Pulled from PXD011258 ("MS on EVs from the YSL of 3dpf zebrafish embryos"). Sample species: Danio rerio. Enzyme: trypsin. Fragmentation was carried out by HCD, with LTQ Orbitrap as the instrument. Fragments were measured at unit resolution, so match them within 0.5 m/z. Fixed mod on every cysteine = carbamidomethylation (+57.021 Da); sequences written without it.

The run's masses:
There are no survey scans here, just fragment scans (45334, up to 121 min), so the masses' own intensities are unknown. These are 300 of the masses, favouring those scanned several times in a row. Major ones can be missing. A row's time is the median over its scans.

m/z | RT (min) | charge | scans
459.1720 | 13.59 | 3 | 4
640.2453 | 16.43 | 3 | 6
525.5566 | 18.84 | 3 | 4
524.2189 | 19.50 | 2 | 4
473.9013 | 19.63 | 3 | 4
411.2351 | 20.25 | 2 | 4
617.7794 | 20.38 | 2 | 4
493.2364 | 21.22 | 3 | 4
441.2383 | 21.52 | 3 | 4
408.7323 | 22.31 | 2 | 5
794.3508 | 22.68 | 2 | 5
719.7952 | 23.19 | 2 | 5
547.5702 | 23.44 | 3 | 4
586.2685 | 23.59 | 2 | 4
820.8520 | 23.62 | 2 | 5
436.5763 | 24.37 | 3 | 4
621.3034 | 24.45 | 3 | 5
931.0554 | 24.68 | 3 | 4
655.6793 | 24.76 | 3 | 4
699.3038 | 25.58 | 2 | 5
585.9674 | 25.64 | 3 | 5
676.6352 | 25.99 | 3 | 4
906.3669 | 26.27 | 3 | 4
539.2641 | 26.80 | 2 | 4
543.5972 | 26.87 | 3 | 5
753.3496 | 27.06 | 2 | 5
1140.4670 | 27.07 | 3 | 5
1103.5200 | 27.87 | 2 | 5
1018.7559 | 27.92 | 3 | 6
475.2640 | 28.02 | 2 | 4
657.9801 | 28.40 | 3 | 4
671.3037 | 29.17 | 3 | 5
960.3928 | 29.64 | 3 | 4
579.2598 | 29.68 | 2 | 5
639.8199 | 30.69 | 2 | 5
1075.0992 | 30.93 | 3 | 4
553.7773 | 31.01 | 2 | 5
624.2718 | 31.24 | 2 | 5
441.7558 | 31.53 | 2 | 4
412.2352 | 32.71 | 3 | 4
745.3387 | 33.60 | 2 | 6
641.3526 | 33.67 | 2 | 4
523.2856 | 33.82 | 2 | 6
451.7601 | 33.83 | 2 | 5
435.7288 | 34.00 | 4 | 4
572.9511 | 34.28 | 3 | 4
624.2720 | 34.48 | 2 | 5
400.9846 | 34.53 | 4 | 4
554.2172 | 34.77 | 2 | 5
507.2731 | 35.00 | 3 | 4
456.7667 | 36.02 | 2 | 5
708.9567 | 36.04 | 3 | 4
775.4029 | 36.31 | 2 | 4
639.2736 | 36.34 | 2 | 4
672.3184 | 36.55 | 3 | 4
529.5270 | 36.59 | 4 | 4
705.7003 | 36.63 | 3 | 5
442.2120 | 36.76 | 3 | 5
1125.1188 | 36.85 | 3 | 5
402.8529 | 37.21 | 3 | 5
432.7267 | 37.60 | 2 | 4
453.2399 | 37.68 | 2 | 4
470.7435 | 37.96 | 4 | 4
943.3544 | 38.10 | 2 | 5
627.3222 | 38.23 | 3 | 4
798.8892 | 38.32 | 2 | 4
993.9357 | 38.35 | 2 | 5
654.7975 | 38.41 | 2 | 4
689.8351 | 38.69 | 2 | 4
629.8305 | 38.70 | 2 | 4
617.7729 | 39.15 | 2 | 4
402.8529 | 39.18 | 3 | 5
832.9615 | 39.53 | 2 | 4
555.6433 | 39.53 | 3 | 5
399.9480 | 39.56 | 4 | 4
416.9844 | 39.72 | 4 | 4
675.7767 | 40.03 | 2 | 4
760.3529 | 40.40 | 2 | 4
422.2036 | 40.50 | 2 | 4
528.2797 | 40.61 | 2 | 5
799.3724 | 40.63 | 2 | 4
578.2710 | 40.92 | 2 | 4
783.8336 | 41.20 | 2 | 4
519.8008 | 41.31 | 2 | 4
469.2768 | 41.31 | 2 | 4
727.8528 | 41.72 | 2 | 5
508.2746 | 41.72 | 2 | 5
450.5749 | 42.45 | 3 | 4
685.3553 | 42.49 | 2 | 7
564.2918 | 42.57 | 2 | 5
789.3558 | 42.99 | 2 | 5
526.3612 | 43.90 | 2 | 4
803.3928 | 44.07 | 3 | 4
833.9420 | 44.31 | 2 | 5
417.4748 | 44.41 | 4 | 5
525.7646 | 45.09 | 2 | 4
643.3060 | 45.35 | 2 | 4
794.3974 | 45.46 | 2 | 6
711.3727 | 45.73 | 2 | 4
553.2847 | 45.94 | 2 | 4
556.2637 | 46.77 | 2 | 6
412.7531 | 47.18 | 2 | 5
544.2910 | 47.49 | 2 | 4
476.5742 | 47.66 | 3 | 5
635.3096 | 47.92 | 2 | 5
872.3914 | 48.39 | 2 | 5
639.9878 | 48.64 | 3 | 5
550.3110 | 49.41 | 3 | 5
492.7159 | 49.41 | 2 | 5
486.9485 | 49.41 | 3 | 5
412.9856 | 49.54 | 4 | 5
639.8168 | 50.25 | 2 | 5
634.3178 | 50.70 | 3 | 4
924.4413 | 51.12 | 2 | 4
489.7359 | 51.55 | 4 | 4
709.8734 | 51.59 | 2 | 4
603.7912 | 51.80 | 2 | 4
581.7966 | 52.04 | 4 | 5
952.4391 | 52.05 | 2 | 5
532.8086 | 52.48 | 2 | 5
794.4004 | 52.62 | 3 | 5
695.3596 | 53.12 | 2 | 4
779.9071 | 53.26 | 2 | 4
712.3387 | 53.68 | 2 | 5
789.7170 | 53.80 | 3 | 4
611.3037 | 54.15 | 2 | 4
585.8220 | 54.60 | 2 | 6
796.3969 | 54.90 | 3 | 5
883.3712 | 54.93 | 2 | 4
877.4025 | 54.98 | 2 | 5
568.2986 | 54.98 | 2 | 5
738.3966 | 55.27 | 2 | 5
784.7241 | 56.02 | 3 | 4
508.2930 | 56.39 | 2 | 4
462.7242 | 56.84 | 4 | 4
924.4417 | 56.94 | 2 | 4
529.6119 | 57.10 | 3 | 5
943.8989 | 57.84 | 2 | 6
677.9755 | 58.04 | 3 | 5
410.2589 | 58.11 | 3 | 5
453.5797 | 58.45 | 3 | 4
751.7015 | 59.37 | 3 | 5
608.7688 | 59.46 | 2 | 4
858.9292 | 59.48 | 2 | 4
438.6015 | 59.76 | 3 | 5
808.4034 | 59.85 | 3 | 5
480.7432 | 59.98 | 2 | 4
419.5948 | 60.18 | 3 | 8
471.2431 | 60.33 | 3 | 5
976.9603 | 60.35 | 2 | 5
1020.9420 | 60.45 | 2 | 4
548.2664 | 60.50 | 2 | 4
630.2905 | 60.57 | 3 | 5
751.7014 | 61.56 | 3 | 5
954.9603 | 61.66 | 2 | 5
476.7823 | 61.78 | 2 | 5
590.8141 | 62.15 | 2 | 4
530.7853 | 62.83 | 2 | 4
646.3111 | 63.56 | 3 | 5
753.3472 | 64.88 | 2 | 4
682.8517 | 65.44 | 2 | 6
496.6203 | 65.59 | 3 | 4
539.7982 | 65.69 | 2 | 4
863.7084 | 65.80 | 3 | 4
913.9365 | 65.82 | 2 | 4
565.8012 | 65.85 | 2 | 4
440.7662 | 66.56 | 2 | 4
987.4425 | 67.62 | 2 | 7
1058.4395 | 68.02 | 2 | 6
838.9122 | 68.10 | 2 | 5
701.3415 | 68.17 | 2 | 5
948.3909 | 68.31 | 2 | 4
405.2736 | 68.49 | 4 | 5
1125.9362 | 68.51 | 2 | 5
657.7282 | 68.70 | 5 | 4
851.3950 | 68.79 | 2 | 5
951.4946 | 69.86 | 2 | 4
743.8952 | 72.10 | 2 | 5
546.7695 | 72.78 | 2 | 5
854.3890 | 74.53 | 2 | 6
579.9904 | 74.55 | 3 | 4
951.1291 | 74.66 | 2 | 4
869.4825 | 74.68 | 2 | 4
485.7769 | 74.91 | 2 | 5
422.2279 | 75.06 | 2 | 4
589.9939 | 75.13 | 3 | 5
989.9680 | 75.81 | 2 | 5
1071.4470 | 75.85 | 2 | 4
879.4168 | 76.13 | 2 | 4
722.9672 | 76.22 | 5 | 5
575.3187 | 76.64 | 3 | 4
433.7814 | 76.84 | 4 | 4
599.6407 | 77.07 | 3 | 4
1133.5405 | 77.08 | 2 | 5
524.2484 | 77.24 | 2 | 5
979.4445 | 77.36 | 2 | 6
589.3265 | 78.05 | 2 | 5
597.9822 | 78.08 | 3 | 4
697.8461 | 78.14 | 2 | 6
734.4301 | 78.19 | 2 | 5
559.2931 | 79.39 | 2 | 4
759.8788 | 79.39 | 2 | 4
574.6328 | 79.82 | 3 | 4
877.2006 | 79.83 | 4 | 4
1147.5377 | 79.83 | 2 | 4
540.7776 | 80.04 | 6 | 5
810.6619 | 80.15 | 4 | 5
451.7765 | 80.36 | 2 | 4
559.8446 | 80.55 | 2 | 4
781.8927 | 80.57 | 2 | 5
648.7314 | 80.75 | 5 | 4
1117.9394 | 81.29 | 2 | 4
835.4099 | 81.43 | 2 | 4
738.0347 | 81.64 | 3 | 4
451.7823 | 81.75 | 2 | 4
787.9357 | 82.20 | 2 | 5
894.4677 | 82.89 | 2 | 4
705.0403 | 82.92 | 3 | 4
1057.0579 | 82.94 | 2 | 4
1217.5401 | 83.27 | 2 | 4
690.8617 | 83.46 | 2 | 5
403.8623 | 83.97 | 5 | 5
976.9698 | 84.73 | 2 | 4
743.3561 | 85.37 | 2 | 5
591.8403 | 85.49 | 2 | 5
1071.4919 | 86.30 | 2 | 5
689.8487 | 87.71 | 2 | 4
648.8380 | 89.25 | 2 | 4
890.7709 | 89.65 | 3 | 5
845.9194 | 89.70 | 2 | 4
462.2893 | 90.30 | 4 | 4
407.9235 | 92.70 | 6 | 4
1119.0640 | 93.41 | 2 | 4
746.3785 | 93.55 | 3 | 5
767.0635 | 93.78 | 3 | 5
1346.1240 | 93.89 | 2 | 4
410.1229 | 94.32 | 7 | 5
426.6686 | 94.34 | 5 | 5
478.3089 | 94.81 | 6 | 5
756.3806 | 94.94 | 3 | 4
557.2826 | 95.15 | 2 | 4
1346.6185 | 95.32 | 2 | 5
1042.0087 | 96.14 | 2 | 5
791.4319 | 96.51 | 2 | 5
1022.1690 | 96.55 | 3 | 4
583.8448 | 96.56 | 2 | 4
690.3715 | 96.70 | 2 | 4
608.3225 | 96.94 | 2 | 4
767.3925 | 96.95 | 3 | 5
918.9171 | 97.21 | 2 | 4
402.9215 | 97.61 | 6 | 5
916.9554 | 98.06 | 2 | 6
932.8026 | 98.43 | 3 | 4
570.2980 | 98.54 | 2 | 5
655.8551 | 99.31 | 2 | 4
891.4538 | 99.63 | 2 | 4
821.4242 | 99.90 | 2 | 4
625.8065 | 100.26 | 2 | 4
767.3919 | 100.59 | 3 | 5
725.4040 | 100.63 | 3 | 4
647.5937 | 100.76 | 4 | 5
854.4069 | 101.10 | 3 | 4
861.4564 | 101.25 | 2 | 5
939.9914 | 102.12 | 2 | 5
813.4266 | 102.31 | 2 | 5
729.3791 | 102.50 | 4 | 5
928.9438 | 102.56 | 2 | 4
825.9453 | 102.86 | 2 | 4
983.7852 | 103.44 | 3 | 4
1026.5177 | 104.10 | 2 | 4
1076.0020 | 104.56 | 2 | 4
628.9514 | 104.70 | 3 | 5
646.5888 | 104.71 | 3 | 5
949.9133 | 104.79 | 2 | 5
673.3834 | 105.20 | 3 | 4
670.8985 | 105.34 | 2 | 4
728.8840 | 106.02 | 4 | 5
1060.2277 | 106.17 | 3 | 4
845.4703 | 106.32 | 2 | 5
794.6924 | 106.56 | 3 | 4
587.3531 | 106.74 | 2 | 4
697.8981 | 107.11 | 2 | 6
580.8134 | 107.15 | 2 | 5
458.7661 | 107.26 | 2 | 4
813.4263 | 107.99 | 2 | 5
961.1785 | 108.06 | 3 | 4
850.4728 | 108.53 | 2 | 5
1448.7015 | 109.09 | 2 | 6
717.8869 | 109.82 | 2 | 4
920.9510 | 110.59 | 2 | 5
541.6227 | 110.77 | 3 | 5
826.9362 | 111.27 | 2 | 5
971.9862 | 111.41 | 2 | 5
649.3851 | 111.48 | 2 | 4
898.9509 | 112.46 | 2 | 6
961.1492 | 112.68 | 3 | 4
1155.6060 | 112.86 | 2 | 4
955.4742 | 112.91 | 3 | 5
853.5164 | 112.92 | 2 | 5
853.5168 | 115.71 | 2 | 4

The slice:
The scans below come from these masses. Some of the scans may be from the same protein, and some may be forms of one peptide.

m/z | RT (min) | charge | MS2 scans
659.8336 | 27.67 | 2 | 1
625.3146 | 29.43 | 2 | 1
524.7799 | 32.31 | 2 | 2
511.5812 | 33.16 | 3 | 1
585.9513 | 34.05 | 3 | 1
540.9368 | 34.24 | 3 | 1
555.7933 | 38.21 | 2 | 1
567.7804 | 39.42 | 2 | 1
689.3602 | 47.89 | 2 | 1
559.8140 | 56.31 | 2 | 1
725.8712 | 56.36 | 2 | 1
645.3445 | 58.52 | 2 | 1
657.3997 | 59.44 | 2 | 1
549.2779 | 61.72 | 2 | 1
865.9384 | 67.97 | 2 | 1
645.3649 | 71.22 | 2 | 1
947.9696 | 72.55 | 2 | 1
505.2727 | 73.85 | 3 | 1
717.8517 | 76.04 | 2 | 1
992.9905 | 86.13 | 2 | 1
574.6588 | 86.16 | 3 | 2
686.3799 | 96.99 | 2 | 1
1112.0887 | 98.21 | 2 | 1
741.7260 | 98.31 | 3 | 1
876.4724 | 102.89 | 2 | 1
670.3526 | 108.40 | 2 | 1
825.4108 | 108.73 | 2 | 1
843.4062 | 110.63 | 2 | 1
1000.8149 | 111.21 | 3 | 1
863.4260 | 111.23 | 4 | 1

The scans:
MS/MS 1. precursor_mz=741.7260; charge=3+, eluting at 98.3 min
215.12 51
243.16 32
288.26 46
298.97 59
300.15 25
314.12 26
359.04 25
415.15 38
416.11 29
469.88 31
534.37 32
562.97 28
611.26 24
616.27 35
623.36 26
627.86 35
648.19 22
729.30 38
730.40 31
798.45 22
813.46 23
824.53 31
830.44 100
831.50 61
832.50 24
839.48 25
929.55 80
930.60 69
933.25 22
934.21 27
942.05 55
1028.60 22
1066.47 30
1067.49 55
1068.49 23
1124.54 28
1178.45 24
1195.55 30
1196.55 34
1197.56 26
Identified fragments:
mz,ion
616.27,y5+
729.30,y6+
830.44,y7+
929.55,y8+
1028.60,y9+
839.48,b9+
1124.54,b12+
562.97,b12++
1195.55,b13+
648.19,b14++
243.16,y2-NH3+
813.46,y7-NH3+
831.50,y7+ 13C
Putative peptide: VLNGPDGEGVADAVVTLNNQIK - high, 90%

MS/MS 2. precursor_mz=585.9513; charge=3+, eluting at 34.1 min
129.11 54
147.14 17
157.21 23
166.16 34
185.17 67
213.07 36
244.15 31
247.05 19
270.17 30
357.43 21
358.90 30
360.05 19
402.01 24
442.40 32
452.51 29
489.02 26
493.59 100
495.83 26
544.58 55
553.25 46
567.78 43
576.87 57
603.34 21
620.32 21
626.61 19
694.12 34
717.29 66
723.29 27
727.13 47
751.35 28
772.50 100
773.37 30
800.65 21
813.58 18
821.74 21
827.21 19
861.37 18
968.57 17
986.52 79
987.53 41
Identified fragments:
mz,ion
147.14,y1+
620.32,y5+
717.29,y6+
986.52,y9+
493.59,y9++
694.12,y13++
772.50,y15++
821.74,y16++
213.07,b2+
270.17,b3+
626.61,b13++
129.11,y1-H2O+
603.34,y5-NH3+
185.17,a2+
987.53,y9+ 13C
Putative peptide: LVGVNDGDPGDPDTKEK - very high, 99%

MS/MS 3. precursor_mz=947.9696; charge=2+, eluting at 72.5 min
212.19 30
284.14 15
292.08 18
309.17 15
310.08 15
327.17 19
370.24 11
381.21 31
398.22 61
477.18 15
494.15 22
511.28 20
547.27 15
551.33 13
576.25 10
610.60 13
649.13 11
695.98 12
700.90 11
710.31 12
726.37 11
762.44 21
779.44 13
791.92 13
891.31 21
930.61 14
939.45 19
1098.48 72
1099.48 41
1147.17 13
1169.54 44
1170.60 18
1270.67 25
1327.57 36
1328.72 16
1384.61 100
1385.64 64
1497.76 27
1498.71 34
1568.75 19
Identified fragments:
mz,ion
547.27,y5+
710.31,y6+
1098.48,y9+
1169.54,y10+
1270.67,y11+
1327.57,y12+
1384.61,y13+
1497.76,y14+
1568.75,y15+
891.31,y17++
212.19,b2+
327.17,b3+
398.22,b4+
511.28,b5+
726.37,b8+
576.25,y10-H2O++
309.17,b3-H2O+
381.21,b4-NH3+
494.15,b5-NH3+
551.33,b6-NH3+
779.44,b9-H2O+
370.24,a4+
1099.48,y9+ 13C
1170.60,y10+ 13C
1328.72,y12+ 13C
1385.64,y13+ 13C
Putative peptide: NPDAIGGTAPYQYSTALR - very high, 99%

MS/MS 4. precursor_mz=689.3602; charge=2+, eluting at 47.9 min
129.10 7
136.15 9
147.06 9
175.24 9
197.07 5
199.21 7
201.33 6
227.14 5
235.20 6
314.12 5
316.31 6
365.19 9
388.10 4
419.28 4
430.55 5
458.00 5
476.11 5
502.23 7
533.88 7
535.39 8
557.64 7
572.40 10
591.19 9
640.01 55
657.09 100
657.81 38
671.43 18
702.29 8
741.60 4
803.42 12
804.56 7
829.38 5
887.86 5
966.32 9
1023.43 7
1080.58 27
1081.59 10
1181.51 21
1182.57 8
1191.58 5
Identified fragments:
mz,ion
175.24,y1+
388.10,y3+
502.23,y4+
702.29,y6+
803.42,y7+
966.32,y8+
1023.43,y9+
1080.58,y10+
1181.51,y11+
591.19,y11++
640.01,y12++
197.07,b2+
136.15,Y immonium
804.56,y7+ 13C
1081.59,y10+ 13C
1182.57,y11+ 13C
Putative peptide: VPTGGYTSINNVR - very high, 99%

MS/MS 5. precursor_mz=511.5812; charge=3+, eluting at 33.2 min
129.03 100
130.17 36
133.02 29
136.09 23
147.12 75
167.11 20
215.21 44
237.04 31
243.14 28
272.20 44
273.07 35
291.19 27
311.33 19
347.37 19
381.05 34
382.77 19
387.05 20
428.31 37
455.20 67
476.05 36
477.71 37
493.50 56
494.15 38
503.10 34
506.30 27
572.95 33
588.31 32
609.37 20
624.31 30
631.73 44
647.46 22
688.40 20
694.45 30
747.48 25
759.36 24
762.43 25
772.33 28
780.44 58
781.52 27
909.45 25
Identified fragments:
mz,ion
147.12,y1+
291.19,y3+
624.31,y6+
381.05,y7++
631.73,y12++
272.20,b2+
428.31,b4+
588.31,b5+
772.33,b7+
387.05,b7++
909.45,b8+
455.20,b8++
Putative peptide: RN[Deamidated]GVCPSHFSVGSK - very high, 98%

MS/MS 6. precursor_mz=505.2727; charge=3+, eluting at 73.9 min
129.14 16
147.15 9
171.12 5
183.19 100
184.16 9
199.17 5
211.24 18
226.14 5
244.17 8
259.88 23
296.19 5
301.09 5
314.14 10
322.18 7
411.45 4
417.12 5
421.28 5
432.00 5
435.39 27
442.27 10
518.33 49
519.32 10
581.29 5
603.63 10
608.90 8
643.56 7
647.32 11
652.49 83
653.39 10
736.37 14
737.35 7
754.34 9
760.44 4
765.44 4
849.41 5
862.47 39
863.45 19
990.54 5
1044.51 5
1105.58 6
Identified fragments:
mz,ion
322.18,y2+
421.28,y3+
518.33,y4+
259.88,y4++
647.32,y5+
760.44,y6+
643.56,y11++
754.34,b7+
1044.51,y9-NH3+
736.37,b7-H2O+
849.41,b8-H2O+
211.24,y3++ or b2-H2O+
519.32,y4+ 13C
737.35,b7-H2O+ 13C
Putative peptide: VEHSSLTLQ[Deamidated]PVFR - very high, 99%

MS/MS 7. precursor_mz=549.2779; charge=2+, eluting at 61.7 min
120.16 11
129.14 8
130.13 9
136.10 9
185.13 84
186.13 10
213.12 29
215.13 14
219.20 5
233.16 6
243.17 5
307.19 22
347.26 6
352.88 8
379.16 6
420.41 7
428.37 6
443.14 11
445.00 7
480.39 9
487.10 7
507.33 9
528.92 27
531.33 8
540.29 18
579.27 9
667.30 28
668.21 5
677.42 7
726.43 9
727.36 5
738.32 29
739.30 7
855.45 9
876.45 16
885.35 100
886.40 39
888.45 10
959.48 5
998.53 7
Identified fragments:
mz,ion
307.19,y2+
420.41,y3+
507.33,y4+
667.30,y5+
738.32,y6+
885.35,y7+
443.14,y7++
998.53,y8+
213.12,b2+
129.14,y1-H2O+
130.13,y1-NH3+
185.13,a2+
540.29,precursor-H2O++
120.16,F immonium
668.21,y5+ 13C
739.30,y6+ 13C
886.40,y7+ 13C
Putative peptide: VIFACSICK - very high, 99%

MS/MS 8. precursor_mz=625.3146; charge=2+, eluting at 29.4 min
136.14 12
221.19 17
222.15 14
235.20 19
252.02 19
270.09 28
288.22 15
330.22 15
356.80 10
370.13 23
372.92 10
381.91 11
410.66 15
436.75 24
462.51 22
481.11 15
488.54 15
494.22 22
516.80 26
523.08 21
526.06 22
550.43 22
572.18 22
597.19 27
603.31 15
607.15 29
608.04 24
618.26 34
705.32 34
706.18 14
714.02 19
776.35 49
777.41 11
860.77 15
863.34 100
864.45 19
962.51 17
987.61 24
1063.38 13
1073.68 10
Identified fragments:
mz,ion
618.26,y5+
705.32,y6+
776.35,y7+
863.34,y8+
962.51,y9+
1063.38,y10+
288.22,b3+
270.09,b3-H2O+
706.18,y6+ 13C
777.41,y7+ 13C
864.45,y8+ 13C
Putative peptide: VSTVSASPSCVR - very high, 99%

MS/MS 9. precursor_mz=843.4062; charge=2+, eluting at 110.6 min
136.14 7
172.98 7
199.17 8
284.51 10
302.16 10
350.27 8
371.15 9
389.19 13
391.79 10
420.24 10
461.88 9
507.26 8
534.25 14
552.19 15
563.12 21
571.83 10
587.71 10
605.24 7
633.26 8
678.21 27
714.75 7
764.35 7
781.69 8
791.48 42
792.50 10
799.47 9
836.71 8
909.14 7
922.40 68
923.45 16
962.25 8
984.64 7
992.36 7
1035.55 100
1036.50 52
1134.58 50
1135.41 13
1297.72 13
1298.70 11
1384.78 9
Identified fragments:
mz,ion
563.12,y5+
678.21,y6+
791.48,y7+
922.40,y8+
461.88,y8++
1035.55,y9+
1134.58,y10+
1297.72,y11+
1384.78,y12+
172.98,b2+
302.16,b3+
389.19,b4+
552.19,b5+
764.35,b7+
371.15,b4-H2O+
534.25,b5-H2O+
633.26,b6-H2O+
136.14,Y immonium
792.50,y7+ 13C
923.45,y8+ 13C
1036.50,y9+ 13C
1135.41,y10+ 13C
1298.70,y11+ 13C
Putative peptide: DGESYVLMLDTSLSR - very high, 99%

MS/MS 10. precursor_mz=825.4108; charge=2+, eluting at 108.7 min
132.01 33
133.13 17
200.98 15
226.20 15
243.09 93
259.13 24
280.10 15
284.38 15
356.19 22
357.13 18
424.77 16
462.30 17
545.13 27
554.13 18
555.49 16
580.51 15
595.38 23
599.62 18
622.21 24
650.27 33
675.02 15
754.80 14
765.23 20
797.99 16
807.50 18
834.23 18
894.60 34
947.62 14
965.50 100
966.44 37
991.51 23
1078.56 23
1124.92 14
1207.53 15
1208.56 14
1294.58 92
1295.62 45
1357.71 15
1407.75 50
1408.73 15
Identified fragments:
mz,ion
650.27,y6+
894.60,y8+
965.50,y9+
1078.56,y10+
1207.53,y11+
1294.58,y12+
1407.75,y13+
243.09,b2+
356.19,b3+
595.38,y11-H2O++
226.20,b2-NH3+
554.13,b5-H2O+
966.44,y9+ 13C
1208.56,y11+ 13C
1295.62,y12+ 13C
1408.73,y13+ 13C
Putative peptide: NQISEIAEDAFSGLR - very high, 99%

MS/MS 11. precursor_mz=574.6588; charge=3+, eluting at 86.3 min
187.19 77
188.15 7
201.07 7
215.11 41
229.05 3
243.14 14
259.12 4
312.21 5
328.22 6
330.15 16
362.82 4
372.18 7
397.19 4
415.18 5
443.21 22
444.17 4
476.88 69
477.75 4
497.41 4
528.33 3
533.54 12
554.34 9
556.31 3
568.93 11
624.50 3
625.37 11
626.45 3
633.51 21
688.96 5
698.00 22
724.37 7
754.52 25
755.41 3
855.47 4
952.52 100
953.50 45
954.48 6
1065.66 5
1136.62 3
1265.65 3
Identified fragments:
mz,ion
328.22,y5++
952.52,y8+
476.88,y8++
1136.62,y10+
397.19,b3-NH3+
698.00,b13-H2O++
443.21,a4+
953.50,y8+ 13C
Putative peptide: REKGDLALALMITYK - low, 40%

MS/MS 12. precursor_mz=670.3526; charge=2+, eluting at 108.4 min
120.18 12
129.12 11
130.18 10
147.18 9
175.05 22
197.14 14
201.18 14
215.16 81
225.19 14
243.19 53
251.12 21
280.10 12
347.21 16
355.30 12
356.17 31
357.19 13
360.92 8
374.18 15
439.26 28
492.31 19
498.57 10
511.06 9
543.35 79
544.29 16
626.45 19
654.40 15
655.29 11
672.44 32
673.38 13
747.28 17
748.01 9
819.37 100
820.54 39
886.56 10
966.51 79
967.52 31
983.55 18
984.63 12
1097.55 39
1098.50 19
Identified fragments:
mz,ion
147.18,y1+
347.21,y3+
543.35,y5+
672.44,y6+
819.37,y7+
966.51,y8+
1097.55,y9+
243.19,b2+
374.18,b3+
129.12,y1-H2O+
654.40,y6-H2O+
225.19,b2-H2O+
356.17,b3-H2O+
215.16,a2+
120.18,F immonium
544.29,y5+ 13C
673.38,y6+ 13C
820.54,y7+ 13C
967.52,y8+ 13C
1098.50,y9+ 13C
Putative peptide: ELMFFEPVTVK - very high, 99%

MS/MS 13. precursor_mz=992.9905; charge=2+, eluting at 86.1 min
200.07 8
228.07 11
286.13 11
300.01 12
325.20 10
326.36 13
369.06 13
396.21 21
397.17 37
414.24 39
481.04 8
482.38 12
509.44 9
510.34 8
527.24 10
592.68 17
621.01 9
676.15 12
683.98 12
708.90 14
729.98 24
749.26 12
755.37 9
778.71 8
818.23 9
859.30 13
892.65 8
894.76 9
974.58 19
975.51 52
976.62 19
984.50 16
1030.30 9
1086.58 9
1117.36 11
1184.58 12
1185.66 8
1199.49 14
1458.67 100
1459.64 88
Identified fragments:
mz,ion
1030.30,y9+
1117.36,y10+
1458.67,y13+
729.98,y13++
228.07,b2+
414.24,b4+
527.24,b5+
1184.58,b11+
325.20,b3-H2O+
396.21,b4-H2O+
397.17,b4-NH3+
509.44,b5-H2O+
200.07,a2+
1185.66,b11+ 13C
1459.64,y13+ 13C
Putative peptide: QVDALPDESNDEAEVLLK - high, 90%

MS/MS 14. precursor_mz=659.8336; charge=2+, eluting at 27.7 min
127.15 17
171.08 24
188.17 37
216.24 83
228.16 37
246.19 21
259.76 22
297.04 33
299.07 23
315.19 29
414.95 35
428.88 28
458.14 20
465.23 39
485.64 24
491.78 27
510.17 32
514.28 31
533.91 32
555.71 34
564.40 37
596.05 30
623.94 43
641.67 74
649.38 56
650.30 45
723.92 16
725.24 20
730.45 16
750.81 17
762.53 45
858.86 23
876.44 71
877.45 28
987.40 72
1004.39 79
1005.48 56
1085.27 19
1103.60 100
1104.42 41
Identified fragments:
mz,ion
246.19,y2+
649.38,y6+
762.53,y7+
876.44,y8+
1004.39,y9+
1103.60,y10+
216.24,b2+
315.19,b3+
228.16,y2-H2O+
188.17,a2+
877.45,y8+ 13C
1005.48,y9+ 13C
1104.42,y10+ 13C
Putative peptide: NTVQNISSNDVK - very high, 99%

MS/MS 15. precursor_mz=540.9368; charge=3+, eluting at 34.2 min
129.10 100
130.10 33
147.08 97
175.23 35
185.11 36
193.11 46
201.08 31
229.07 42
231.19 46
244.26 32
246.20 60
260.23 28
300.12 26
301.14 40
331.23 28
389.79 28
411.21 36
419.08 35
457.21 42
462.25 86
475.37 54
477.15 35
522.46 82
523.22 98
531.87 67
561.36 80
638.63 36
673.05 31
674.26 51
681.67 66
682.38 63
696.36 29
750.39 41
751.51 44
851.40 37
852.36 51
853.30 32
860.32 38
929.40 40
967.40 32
Identified fragments:
mz,ion
147.08,y1+
246.20,y2+
462.25,y4+
561.36,y5+
674.26,y6+
523.22,y9++
638.63,y11++
681.67,y12++
129.10,y1-H2O+
231.19,a2+
Putative peptide: EESTEKENLVTDVK - very high, 99%

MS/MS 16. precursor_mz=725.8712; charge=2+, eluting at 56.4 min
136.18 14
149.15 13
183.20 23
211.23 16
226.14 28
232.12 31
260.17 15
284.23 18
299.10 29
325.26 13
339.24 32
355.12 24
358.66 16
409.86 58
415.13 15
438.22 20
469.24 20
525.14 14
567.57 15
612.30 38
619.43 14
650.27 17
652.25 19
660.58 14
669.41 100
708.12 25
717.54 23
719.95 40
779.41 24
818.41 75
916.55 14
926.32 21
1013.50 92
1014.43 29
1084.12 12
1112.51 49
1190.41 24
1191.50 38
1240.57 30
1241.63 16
Identified fragments:
mz,ion
284.23,y2+
779.41,y7+
926.32,y8+
1013.50,y9+
1112.51,y10+
1240.57,y11+
669.41,y12++
211.23,b2+
339.24,b3+
438.22,b4+
183.20,a2+
136.18,Y immonium
1014.43,y9+ 13C
1241.63,y11+ 13C
Putative peptide: LPQVSFTSSGYHK - very high, 99%

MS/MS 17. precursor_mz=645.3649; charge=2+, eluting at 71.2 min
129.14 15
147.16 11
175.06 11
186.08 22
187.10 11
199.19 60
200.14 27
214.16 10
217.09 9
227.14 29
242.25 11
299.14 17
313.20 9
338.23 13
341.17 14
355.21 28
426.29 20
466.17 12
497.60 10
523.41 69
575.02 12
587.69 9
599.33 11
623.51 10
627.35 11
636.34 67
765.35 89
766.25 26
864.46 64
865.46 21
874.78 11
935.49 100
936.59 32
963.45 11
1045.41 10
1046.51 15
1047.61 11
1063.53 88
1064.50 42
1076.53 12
Identified fragments:
mz,ion
175.06,y1+
466.17,y3+
765.35,y6+
864.46,y7+
935.49,y8+
1063.53,y9+
227.14,b2+
355.21,b3+
426.29,b4+
1046.51,y9-NH3+
523.41,y9-H2O++
199.19,a2+
338.23,b3-NH3+ or y2+
766.25,y6+ 13C
865.46,y7+ 13C
936.59,y8+ 13C
1047.61,y9-NH3+ 13C
1064.50,y9+ 13C
Putative peptide: LIQAVEGLQYR - very high, 99%

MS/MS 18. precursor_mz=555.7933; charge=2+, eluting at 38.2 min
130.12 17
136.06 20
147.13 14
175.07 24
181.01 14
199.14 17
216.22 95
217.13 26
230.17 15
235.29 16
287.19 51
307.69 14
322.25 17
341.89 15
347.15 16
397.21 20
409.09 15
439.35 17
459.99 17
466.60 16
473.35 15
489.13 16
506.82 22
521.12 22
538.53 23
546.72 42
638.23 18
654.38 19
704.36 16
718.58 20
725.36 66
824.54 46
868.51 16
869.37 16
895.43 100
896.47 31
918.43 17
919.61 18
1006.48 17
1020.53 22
Identified fragments:
mz,ion
147.13,y1+
397.21,y3+
638.23,y5+
725.36,y6+
824.54,y7+
895.43,y8+
216.22,b2+
287.19,b3+
473.35,b5+
130.12,y1-NH3+
1006.48,y9-NH3+
199.14,b2-NH3+
546.72,precursor-H2O++
136.06,Y immonium
896.47,y8+ 13C
Putative peptide: SQAVSLQSYK - very high, 99%

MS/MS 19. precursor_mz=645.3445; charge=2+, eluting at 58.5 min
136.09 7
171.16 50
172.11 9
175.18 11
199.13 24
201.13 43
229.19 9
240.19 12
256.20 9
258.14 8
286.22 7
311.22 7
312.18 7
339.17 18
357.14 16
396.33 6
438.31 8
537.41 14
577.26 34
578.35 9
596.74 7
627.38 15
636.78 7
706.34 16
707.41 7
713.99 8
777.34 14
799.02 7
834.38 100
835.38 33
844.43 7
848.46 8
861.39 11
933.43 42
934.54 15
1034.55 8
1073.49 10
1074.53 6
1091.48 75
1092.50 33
Identified fragments:
mz,ion
175.18,y1+
577.26,y5+
706.34,y6+
777.34,y7+
834.38,y8+
933.43,y9+
1034.55,y10+
1091.48,y11+
199.13,b2+
256.20,b3+
357.14,b4+
229.19,y2-NH3+
1073.49,y11-H2O+
537.41,y11-H2O++
339.17,b4-H2O+
438.31,b5-H2O+
171.16,a2+
578.35,y5+ 13C
707.41,y6+ 13C
835.38,y8+ 13C
934.54,y9+ 13C
1092.50,y11+ 13C
Putative peptide: VVGTVGAEPFSAR - very high, 99%

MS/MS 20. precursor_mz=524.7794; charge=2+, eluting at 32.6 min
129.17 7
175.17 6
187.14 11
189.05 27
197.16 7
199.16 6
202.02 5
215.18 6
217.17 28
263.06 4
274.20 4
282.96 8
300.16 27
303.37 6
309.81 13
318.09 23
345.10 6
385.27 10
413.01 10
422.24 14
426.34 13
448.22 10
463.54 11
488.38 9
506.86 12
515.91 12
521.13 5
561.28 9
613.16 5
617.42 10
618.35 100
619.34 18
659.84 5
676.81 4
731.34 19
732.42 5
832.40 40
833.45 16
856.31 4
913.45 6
Identified fragments:
mz,ion
422.24,y4+
521.13,y5+
618.35,y6+
309.81,y6++
731.34,y7+
832.40,y8+
318.09,b3+
129.17,y1-H2O+
199.16,b2-H2O+
300.16,b3-H2O+
189.05,a2+
217.17,b2+ or y2-NH3+
515.91,precursor-H2O++
619.34,y6+ 13C
732.42,y7+ 13C
833.45,y8+ 13C
Putative peptide: SETLPVSTSK - very high, 99%

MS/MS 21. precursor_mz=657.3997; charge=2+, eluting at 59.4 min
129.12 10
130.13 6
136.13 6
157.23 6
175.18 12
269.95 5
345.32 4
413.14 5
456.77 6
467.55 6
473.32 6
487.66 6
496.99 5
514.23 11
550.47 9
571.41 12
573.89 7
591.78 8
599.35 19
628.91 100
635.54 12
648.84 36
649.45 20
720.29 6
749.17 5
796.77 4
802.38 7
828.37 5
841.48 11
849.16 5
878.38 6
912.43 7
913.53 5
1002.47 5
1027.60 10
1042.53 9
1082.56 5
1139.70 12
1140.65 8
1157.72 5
Identified fragments: none
Putative peptide: no confident match

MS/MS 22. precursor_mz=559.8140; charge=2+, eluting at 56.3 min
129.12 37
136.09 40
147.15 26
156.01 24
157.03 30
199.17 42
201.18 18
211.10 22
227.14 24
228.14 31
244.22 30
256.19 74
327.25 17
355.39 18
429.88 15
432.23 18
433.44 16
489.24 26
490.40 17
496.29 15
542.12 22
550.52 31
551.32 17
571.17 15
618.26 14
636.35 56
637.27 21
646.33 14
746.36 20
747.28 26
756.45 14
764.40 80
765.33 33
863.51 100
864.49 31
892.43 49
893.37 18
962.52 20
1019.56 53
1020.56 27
Identified fragments:
mz,ion
147.15,y1+
244.22,y2+
432.23,y4+
489.24,y5+
636.35,y6+
764.40,y7+
863.51,y8+
962.52,y9+
1019.56,y10+
157.03,b2+
256.19,b3+
355.39,b4+
227.14,y2-NH3+
618.26,y6-H2O+
746.36,y7-H2O+
747.28,y7-NH3+
756.45,b8-H2O+
129.12,a2+
228.14,a3+
327.25,a4+ or y3-H2O+
550.52,precursor-H2O++
637.27,y6+ 13C
765.33,y7+ 13C
864.49,y8+ 13C
1020.56,y10+ 13C
Putative peptide: VGVVQFGSTPK - very high, 99%

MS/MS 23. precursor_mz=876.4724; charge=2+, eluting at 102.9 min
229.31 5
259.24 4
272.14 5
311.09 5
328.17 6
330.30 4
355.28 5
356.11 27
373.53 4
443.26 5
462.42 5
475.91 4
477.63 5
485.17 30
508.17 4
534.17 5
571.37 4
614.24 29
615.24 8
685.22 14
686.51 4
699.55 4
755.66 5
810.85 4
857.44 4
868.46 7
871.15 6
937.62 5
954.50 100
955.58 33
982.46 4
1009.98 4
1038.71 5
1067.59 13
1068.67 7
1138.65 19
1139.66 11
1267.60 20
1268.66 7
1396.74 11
Identified fragments:
mz,ion
571.37,y4+
954.50,y7+
1067.59,y8+
1138.65,y9+
614.24,b6+
685.22,b7+
615.24,b6+ 13C
955.58,y7+ 13C
1068.67,y8+ 13C
1139.66,y9+ 13C
Putative peptide: NIEASVALRVQCVHR - high, 85%

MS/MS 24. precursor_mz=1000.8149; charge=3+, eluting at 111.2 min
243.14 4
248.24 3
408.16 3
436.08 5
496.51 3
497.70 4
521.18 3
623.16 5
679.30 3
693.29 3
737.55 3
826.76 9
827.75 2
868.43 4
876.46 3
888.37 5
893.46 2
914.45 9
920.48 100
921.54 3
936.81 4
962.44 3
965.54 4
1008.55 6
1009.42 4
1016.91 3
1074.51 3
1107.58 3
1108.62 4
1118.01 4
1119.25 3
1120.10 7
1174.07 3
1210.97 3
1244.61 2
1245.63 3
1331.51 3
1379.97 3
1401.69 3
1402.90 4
Identified fragments:
mz,ion
248.24,y2+
408.16,y3+
521.18,y4+
893.46,y8+
1008.55,y9+
1107.58,y10+
1244.61,y11+
1210.97,y21++
826.76,y22+++
1331.51,y24++
1379.97,y25++
920.48,y25+++
243.14,b2+
876.46,y8-NH3+
1108.62,y20-H2O++
914.45,y25-H2O+++
1009.42,y9+ 13C
Putative peptide: IEPPSGWSFEPTTVDLHVDGVTDICTK - very high, 99%

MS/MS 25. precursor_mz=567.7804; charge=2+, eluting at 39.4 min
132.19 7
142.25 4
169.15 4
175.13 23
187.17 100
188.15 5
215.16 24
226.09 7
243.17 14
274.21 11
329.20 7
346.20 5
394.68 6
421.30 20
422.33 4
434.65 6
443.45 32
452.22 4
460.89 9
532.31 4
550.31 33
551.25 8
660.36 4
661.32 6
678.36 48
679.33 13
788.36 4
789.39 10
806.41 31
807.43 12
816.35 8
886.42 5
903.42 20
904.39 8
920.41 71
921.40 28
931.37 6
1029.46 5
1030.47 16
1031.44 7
Identified fragments:
mz,ion
175.13,y1+
274.21,y2+
421.30,y3+
550.31,y4+
678.36,y5+
806.41,y6+
920.41,y7+
460.89,y7++
215.16,b2+
329.20,b3+
532.31,y4-H2O+
660.36,y5-H2O+
661.32,y5-NH3+
788.36,y6-H2O+
789.39,y6-NH3+
394.68,y6-H2O++
903.42,y7-NH3+
187.17,a2+
422.33,y3+ 13C
551.25,y4+ 13C
679.33,y5+ 13C
807.43,y6+ 13C
904.39,y7-NH3+ 13C
921.40,y7+ 13C
Putative peptide: DVNQQEFVR - very high, 99%

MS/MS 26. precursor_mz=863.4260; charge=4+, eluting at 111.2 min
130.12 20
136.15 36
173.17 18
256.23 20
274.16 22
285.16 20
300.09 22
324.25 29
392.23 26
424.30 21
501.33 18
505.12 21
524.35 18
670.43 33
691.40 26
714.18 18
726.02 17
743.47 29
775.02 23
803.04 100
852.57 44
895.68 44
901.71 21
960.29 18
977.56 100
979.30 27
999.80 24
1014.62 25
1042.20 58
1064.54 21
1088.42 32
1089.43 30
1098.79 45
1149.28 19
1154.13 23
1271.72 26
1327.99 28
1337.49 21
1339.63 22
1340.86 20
Identified fragments:
mz,ion
392.23,y4+
505.12,y5+
1337.49,y12+
726.02,y13++
803.04,y15++
852.57,y16++
895.68,y17++
977.56,y18++
1098.79,y21++
1327.99,y25++
173.17,b2+
274.16,b3+
714.18,b14++
130.12,y1-NH3+
1154.13,y22-H2O++
256.23,b3-H2O+
136.15,Y immonium
Putative peptide: ATTPLITVLTDENGAYSVGPLHSDSQYDISASK - high, 90%

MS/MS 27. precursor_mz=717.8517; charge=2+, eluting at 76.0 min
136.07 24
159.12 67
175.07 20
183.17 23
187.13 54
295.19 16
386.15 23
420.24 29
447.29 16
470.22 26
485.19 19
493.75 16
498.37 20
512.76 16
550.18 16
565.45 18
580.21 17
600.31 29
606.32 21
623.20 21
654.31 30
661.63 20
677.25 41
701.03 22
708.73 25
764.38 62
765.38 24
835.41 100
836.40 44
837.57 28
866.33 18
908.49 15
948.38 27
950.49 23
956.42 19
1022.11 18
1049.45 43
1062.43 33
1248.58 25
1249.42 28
Identified fragments:
mz,ion
175.07,y1+
420.24,y4+
606.32,y5+
677.25,y6+
764.38,y7+
835.41,y8+
948.38,y9+
1062.43,y10+
1248.58,y12+
187.13,b2+
600.31,b6+
470.22,b5-NH3+
654.31,b7-NH3+
708.73,precursor-H2O++
765.38,y7+ 13C
836.40,y8+ 13C
Putative peptide: SVADNLASAWGSTR - very high, 99%

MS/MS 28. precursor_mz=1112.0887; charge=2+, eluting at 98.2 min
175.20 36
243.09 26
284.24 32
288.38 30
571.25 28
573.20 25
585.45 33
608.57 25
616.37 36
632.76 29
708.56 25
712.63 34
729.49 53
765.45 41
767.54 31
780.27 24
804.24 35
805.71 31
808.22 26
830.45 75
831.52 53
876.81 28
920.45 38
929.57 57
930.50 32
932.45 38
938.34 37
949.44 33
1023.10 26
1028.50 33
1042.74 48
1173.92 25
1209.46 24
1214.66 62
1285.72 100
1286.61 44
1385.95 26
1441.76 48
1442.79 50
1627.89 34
Same neutral mass as scan 1, in a different charge state and at about the same time. The peaks in common include that scan's y5+, y6+, y7+, y8+ and y9+.
Identified fragments:
mz,ion
616.37,y5+
729.49,y6+
830.45,y7+
929.57,y8+
1028.50,y9+
1214.66,y11+
1285.72,y12+
1441.76,y14+
1627.89,y16+
949.44,y19++
938.34,b10+
243.09,y2-NH3+
920.45,b10-H2O+ or y18++
930.50,y8+ 13C
1286.61,y12+ 13C
1442.79,y14+ 13C
Putative peptide: VLNGPDGEGVADAVVTLNNQIK - very high, 99%

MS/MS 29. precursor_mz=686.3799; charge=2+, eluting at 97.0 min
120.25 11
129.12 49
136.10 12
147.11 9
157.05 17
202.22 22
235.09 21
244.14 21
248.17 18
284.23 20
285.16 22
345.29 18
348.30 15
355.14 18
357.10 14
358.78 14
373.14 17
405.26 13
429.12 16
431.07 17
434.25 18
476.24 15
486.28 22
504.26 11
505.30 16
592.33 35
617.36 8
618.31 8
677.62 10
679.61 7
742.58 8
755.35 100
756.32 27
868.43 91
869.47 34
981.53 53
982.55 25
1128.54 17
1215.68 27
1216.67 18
Identified fragments:
mz,ion
147.11,y1+
248.17,y2+
434.25,y4+
505.30,y5+
592.33,y6+
755.35,y7+
868.43,y8+
981.53,y9+
1128.54,y10+
1215.68,y11+
157.05,b2+
244.14,b3+
504.26,b5+
617.36,b6+
373.14,b4-H2O+
486.28,b5-H2O+
129.12,a2+
476.24,a5+
677.62,precursor-H2O++
120.25,F immonium
136.10,Y immonium
756.32,y7+ 13C
869.47,y8+ 13C
982.55,y9+ 13C
1216.67,y11+ 13C
Putative peptide: GVSFLLYSASVTK - very high, 99%

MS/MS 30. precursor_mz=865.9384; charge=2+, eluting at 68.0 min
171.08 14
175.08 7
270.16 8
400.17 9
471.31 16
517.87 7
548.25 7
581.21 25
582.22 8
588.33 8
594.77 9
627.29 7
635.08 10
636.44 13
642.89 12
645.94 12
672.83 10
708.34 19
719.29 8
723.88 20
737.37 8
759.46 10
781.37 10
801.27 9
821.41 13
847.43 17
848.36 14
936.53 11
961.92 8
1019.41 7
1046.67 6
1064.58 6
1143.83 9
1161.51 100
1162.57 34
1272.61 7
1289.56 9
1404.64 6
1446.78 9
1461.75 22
Identified fragments:
mz,ion
175.08,y1+
708.34,y5+
821.41,y6+
936.53,y7+
1064.58,y8+
1161.51,y9+
581.21,y9++
1289.56,y10+
1404.64,y11+
1461.75,y12+
781.37,y13++
171.08,b2+
1046.67,y8-H2O+
1272.61,y10-NH3+
636.44,y10-H2O++
1162.57,y9+ 13C
Putative peptide: VAVGDQPQDIEYQIR - very high, 99%

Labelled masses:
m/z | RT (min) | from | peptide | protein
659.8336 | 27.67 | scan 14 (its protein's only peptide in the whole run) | NTVQNISSNDVK | slc1a3a (rests on one peptide)
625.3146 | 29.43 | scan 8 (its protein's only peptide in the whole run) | VSTVSASPSCVR | gpc4 (rests on one peptide)
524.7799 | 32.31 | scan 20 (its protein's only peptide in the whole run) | SETLPVSTSK | pwp2h (rests on one peptide)
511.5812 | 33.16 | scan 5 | RN[Deamidated]GVCPSHFSVGSK | rps19
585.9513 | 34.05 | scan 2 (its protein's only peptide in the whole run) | LVGVNDGDPGDPDTKEK | man1a2 (rests on one peptide)
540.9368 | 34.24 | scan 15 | EESTEKENLVTDVK | si:dkey-88l16.3
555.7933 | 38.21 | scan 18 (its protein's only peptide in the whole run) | SQAVSLQSYK | noc3l (rests on one peptide)
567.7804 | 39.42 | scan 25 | DVNQQEFVR | rps19
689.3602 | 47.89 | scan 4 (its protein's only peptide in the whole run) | VPTGGYTSINNVR | man1b1b (rests on one peptide)
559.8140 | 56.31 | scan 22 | VGVVQFGSTPK | vwa2
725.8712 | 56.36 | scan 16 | LPQVSFTSSGYHK | nomo
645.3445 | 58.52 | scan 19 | VVGTVGAEPFSAR | frem2b
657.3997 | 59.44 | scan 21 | no label | -
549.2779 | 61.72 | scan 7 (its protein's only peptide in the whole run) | VIFACSICK | akap8l (rests on one peptide)
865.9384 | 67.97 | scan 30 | VAVGDQPQDIEYQIR | dnm2b
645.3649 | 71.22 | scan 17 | LIQAVEGLQYR | vwa2
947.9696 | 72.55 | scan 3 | NPDAIGGTAPYQYSTALR | frem2b
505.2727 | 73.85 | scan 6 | VEHSSLTLQ[Deamidated]PVFR | nomo
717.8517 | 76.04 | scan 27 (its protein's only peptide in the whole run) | SVADNLASAWGSTR | avd (rests on one peptide)
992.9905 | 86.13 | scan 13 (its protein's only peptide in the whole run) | QVDALPDESNDEAEVLLK | tmem110l (rests on one peptide)
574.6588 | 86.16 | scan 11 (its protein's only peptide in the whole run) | REKGDLALALMITYK (only a guess) | zswim8, if the peptide is right (rests on one peptide)
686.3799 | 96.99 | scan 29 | GVSFLLYSASVTK | nomo
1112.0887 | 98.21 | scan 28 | VLNGPDGEGVADAVVTLNNQIK | nomo
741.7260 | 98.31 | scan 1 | VLNGPDGEGVADAVVTLNNQIK | nomo
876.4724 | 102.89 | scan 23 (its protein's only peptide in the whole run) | NIEASVALRVQCVHR | si:ch73-380l3.4 (rests on one peptide)
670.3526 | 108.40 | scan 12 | ELMFFEPVTVK | nomo
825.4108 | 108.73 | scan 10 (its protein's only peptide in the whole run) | NQISEIAEDAFSGLR | slit3 (rests on one peptide)
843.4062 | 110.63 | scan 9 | DGESYVLMLDTSLSR | nomo
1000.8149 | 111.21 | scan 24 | IEPPSGWSFEPTTVDLHVDGVTDICTK | nomo
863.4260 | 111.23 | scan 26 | ATTPLITVLTDENGAYSVGPLHSDSQYDISASK | nomo

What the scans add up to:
- Scans 1, 6, 9, 12, 16, 24, 26, 28 and 29: 8 peptides of BOS complex subunit NOMO1 (nomo, X1WEJ6). These scans cover residues 83-109, 223-235, 304-316, 326-347, 373-383, 809-841, 1092-1106 and 1113-1125 of its 1208 residues.
- Scans 3 and 19: 2 peptides of FRAS1-related extracellular matrix 2b (frem2b, B6IDE7). These scans cover residues 2460-2472 and 2549-2566 of its 3116 residues.
- Scans 5 and 25: 2 peptides of Small ribosomal subunit protein eS19 (rps19, A0A0R4IJ49). These scans cover residues 15-23 and 91-104 of its 152 residues.
- Scans 17 and 22: 2 peptides of von Willebrand factor A domain-containing protein 2 (vwa2, A0AA70RFA5). These scans cover residues 90-100 and 405-415 of its 795 residues.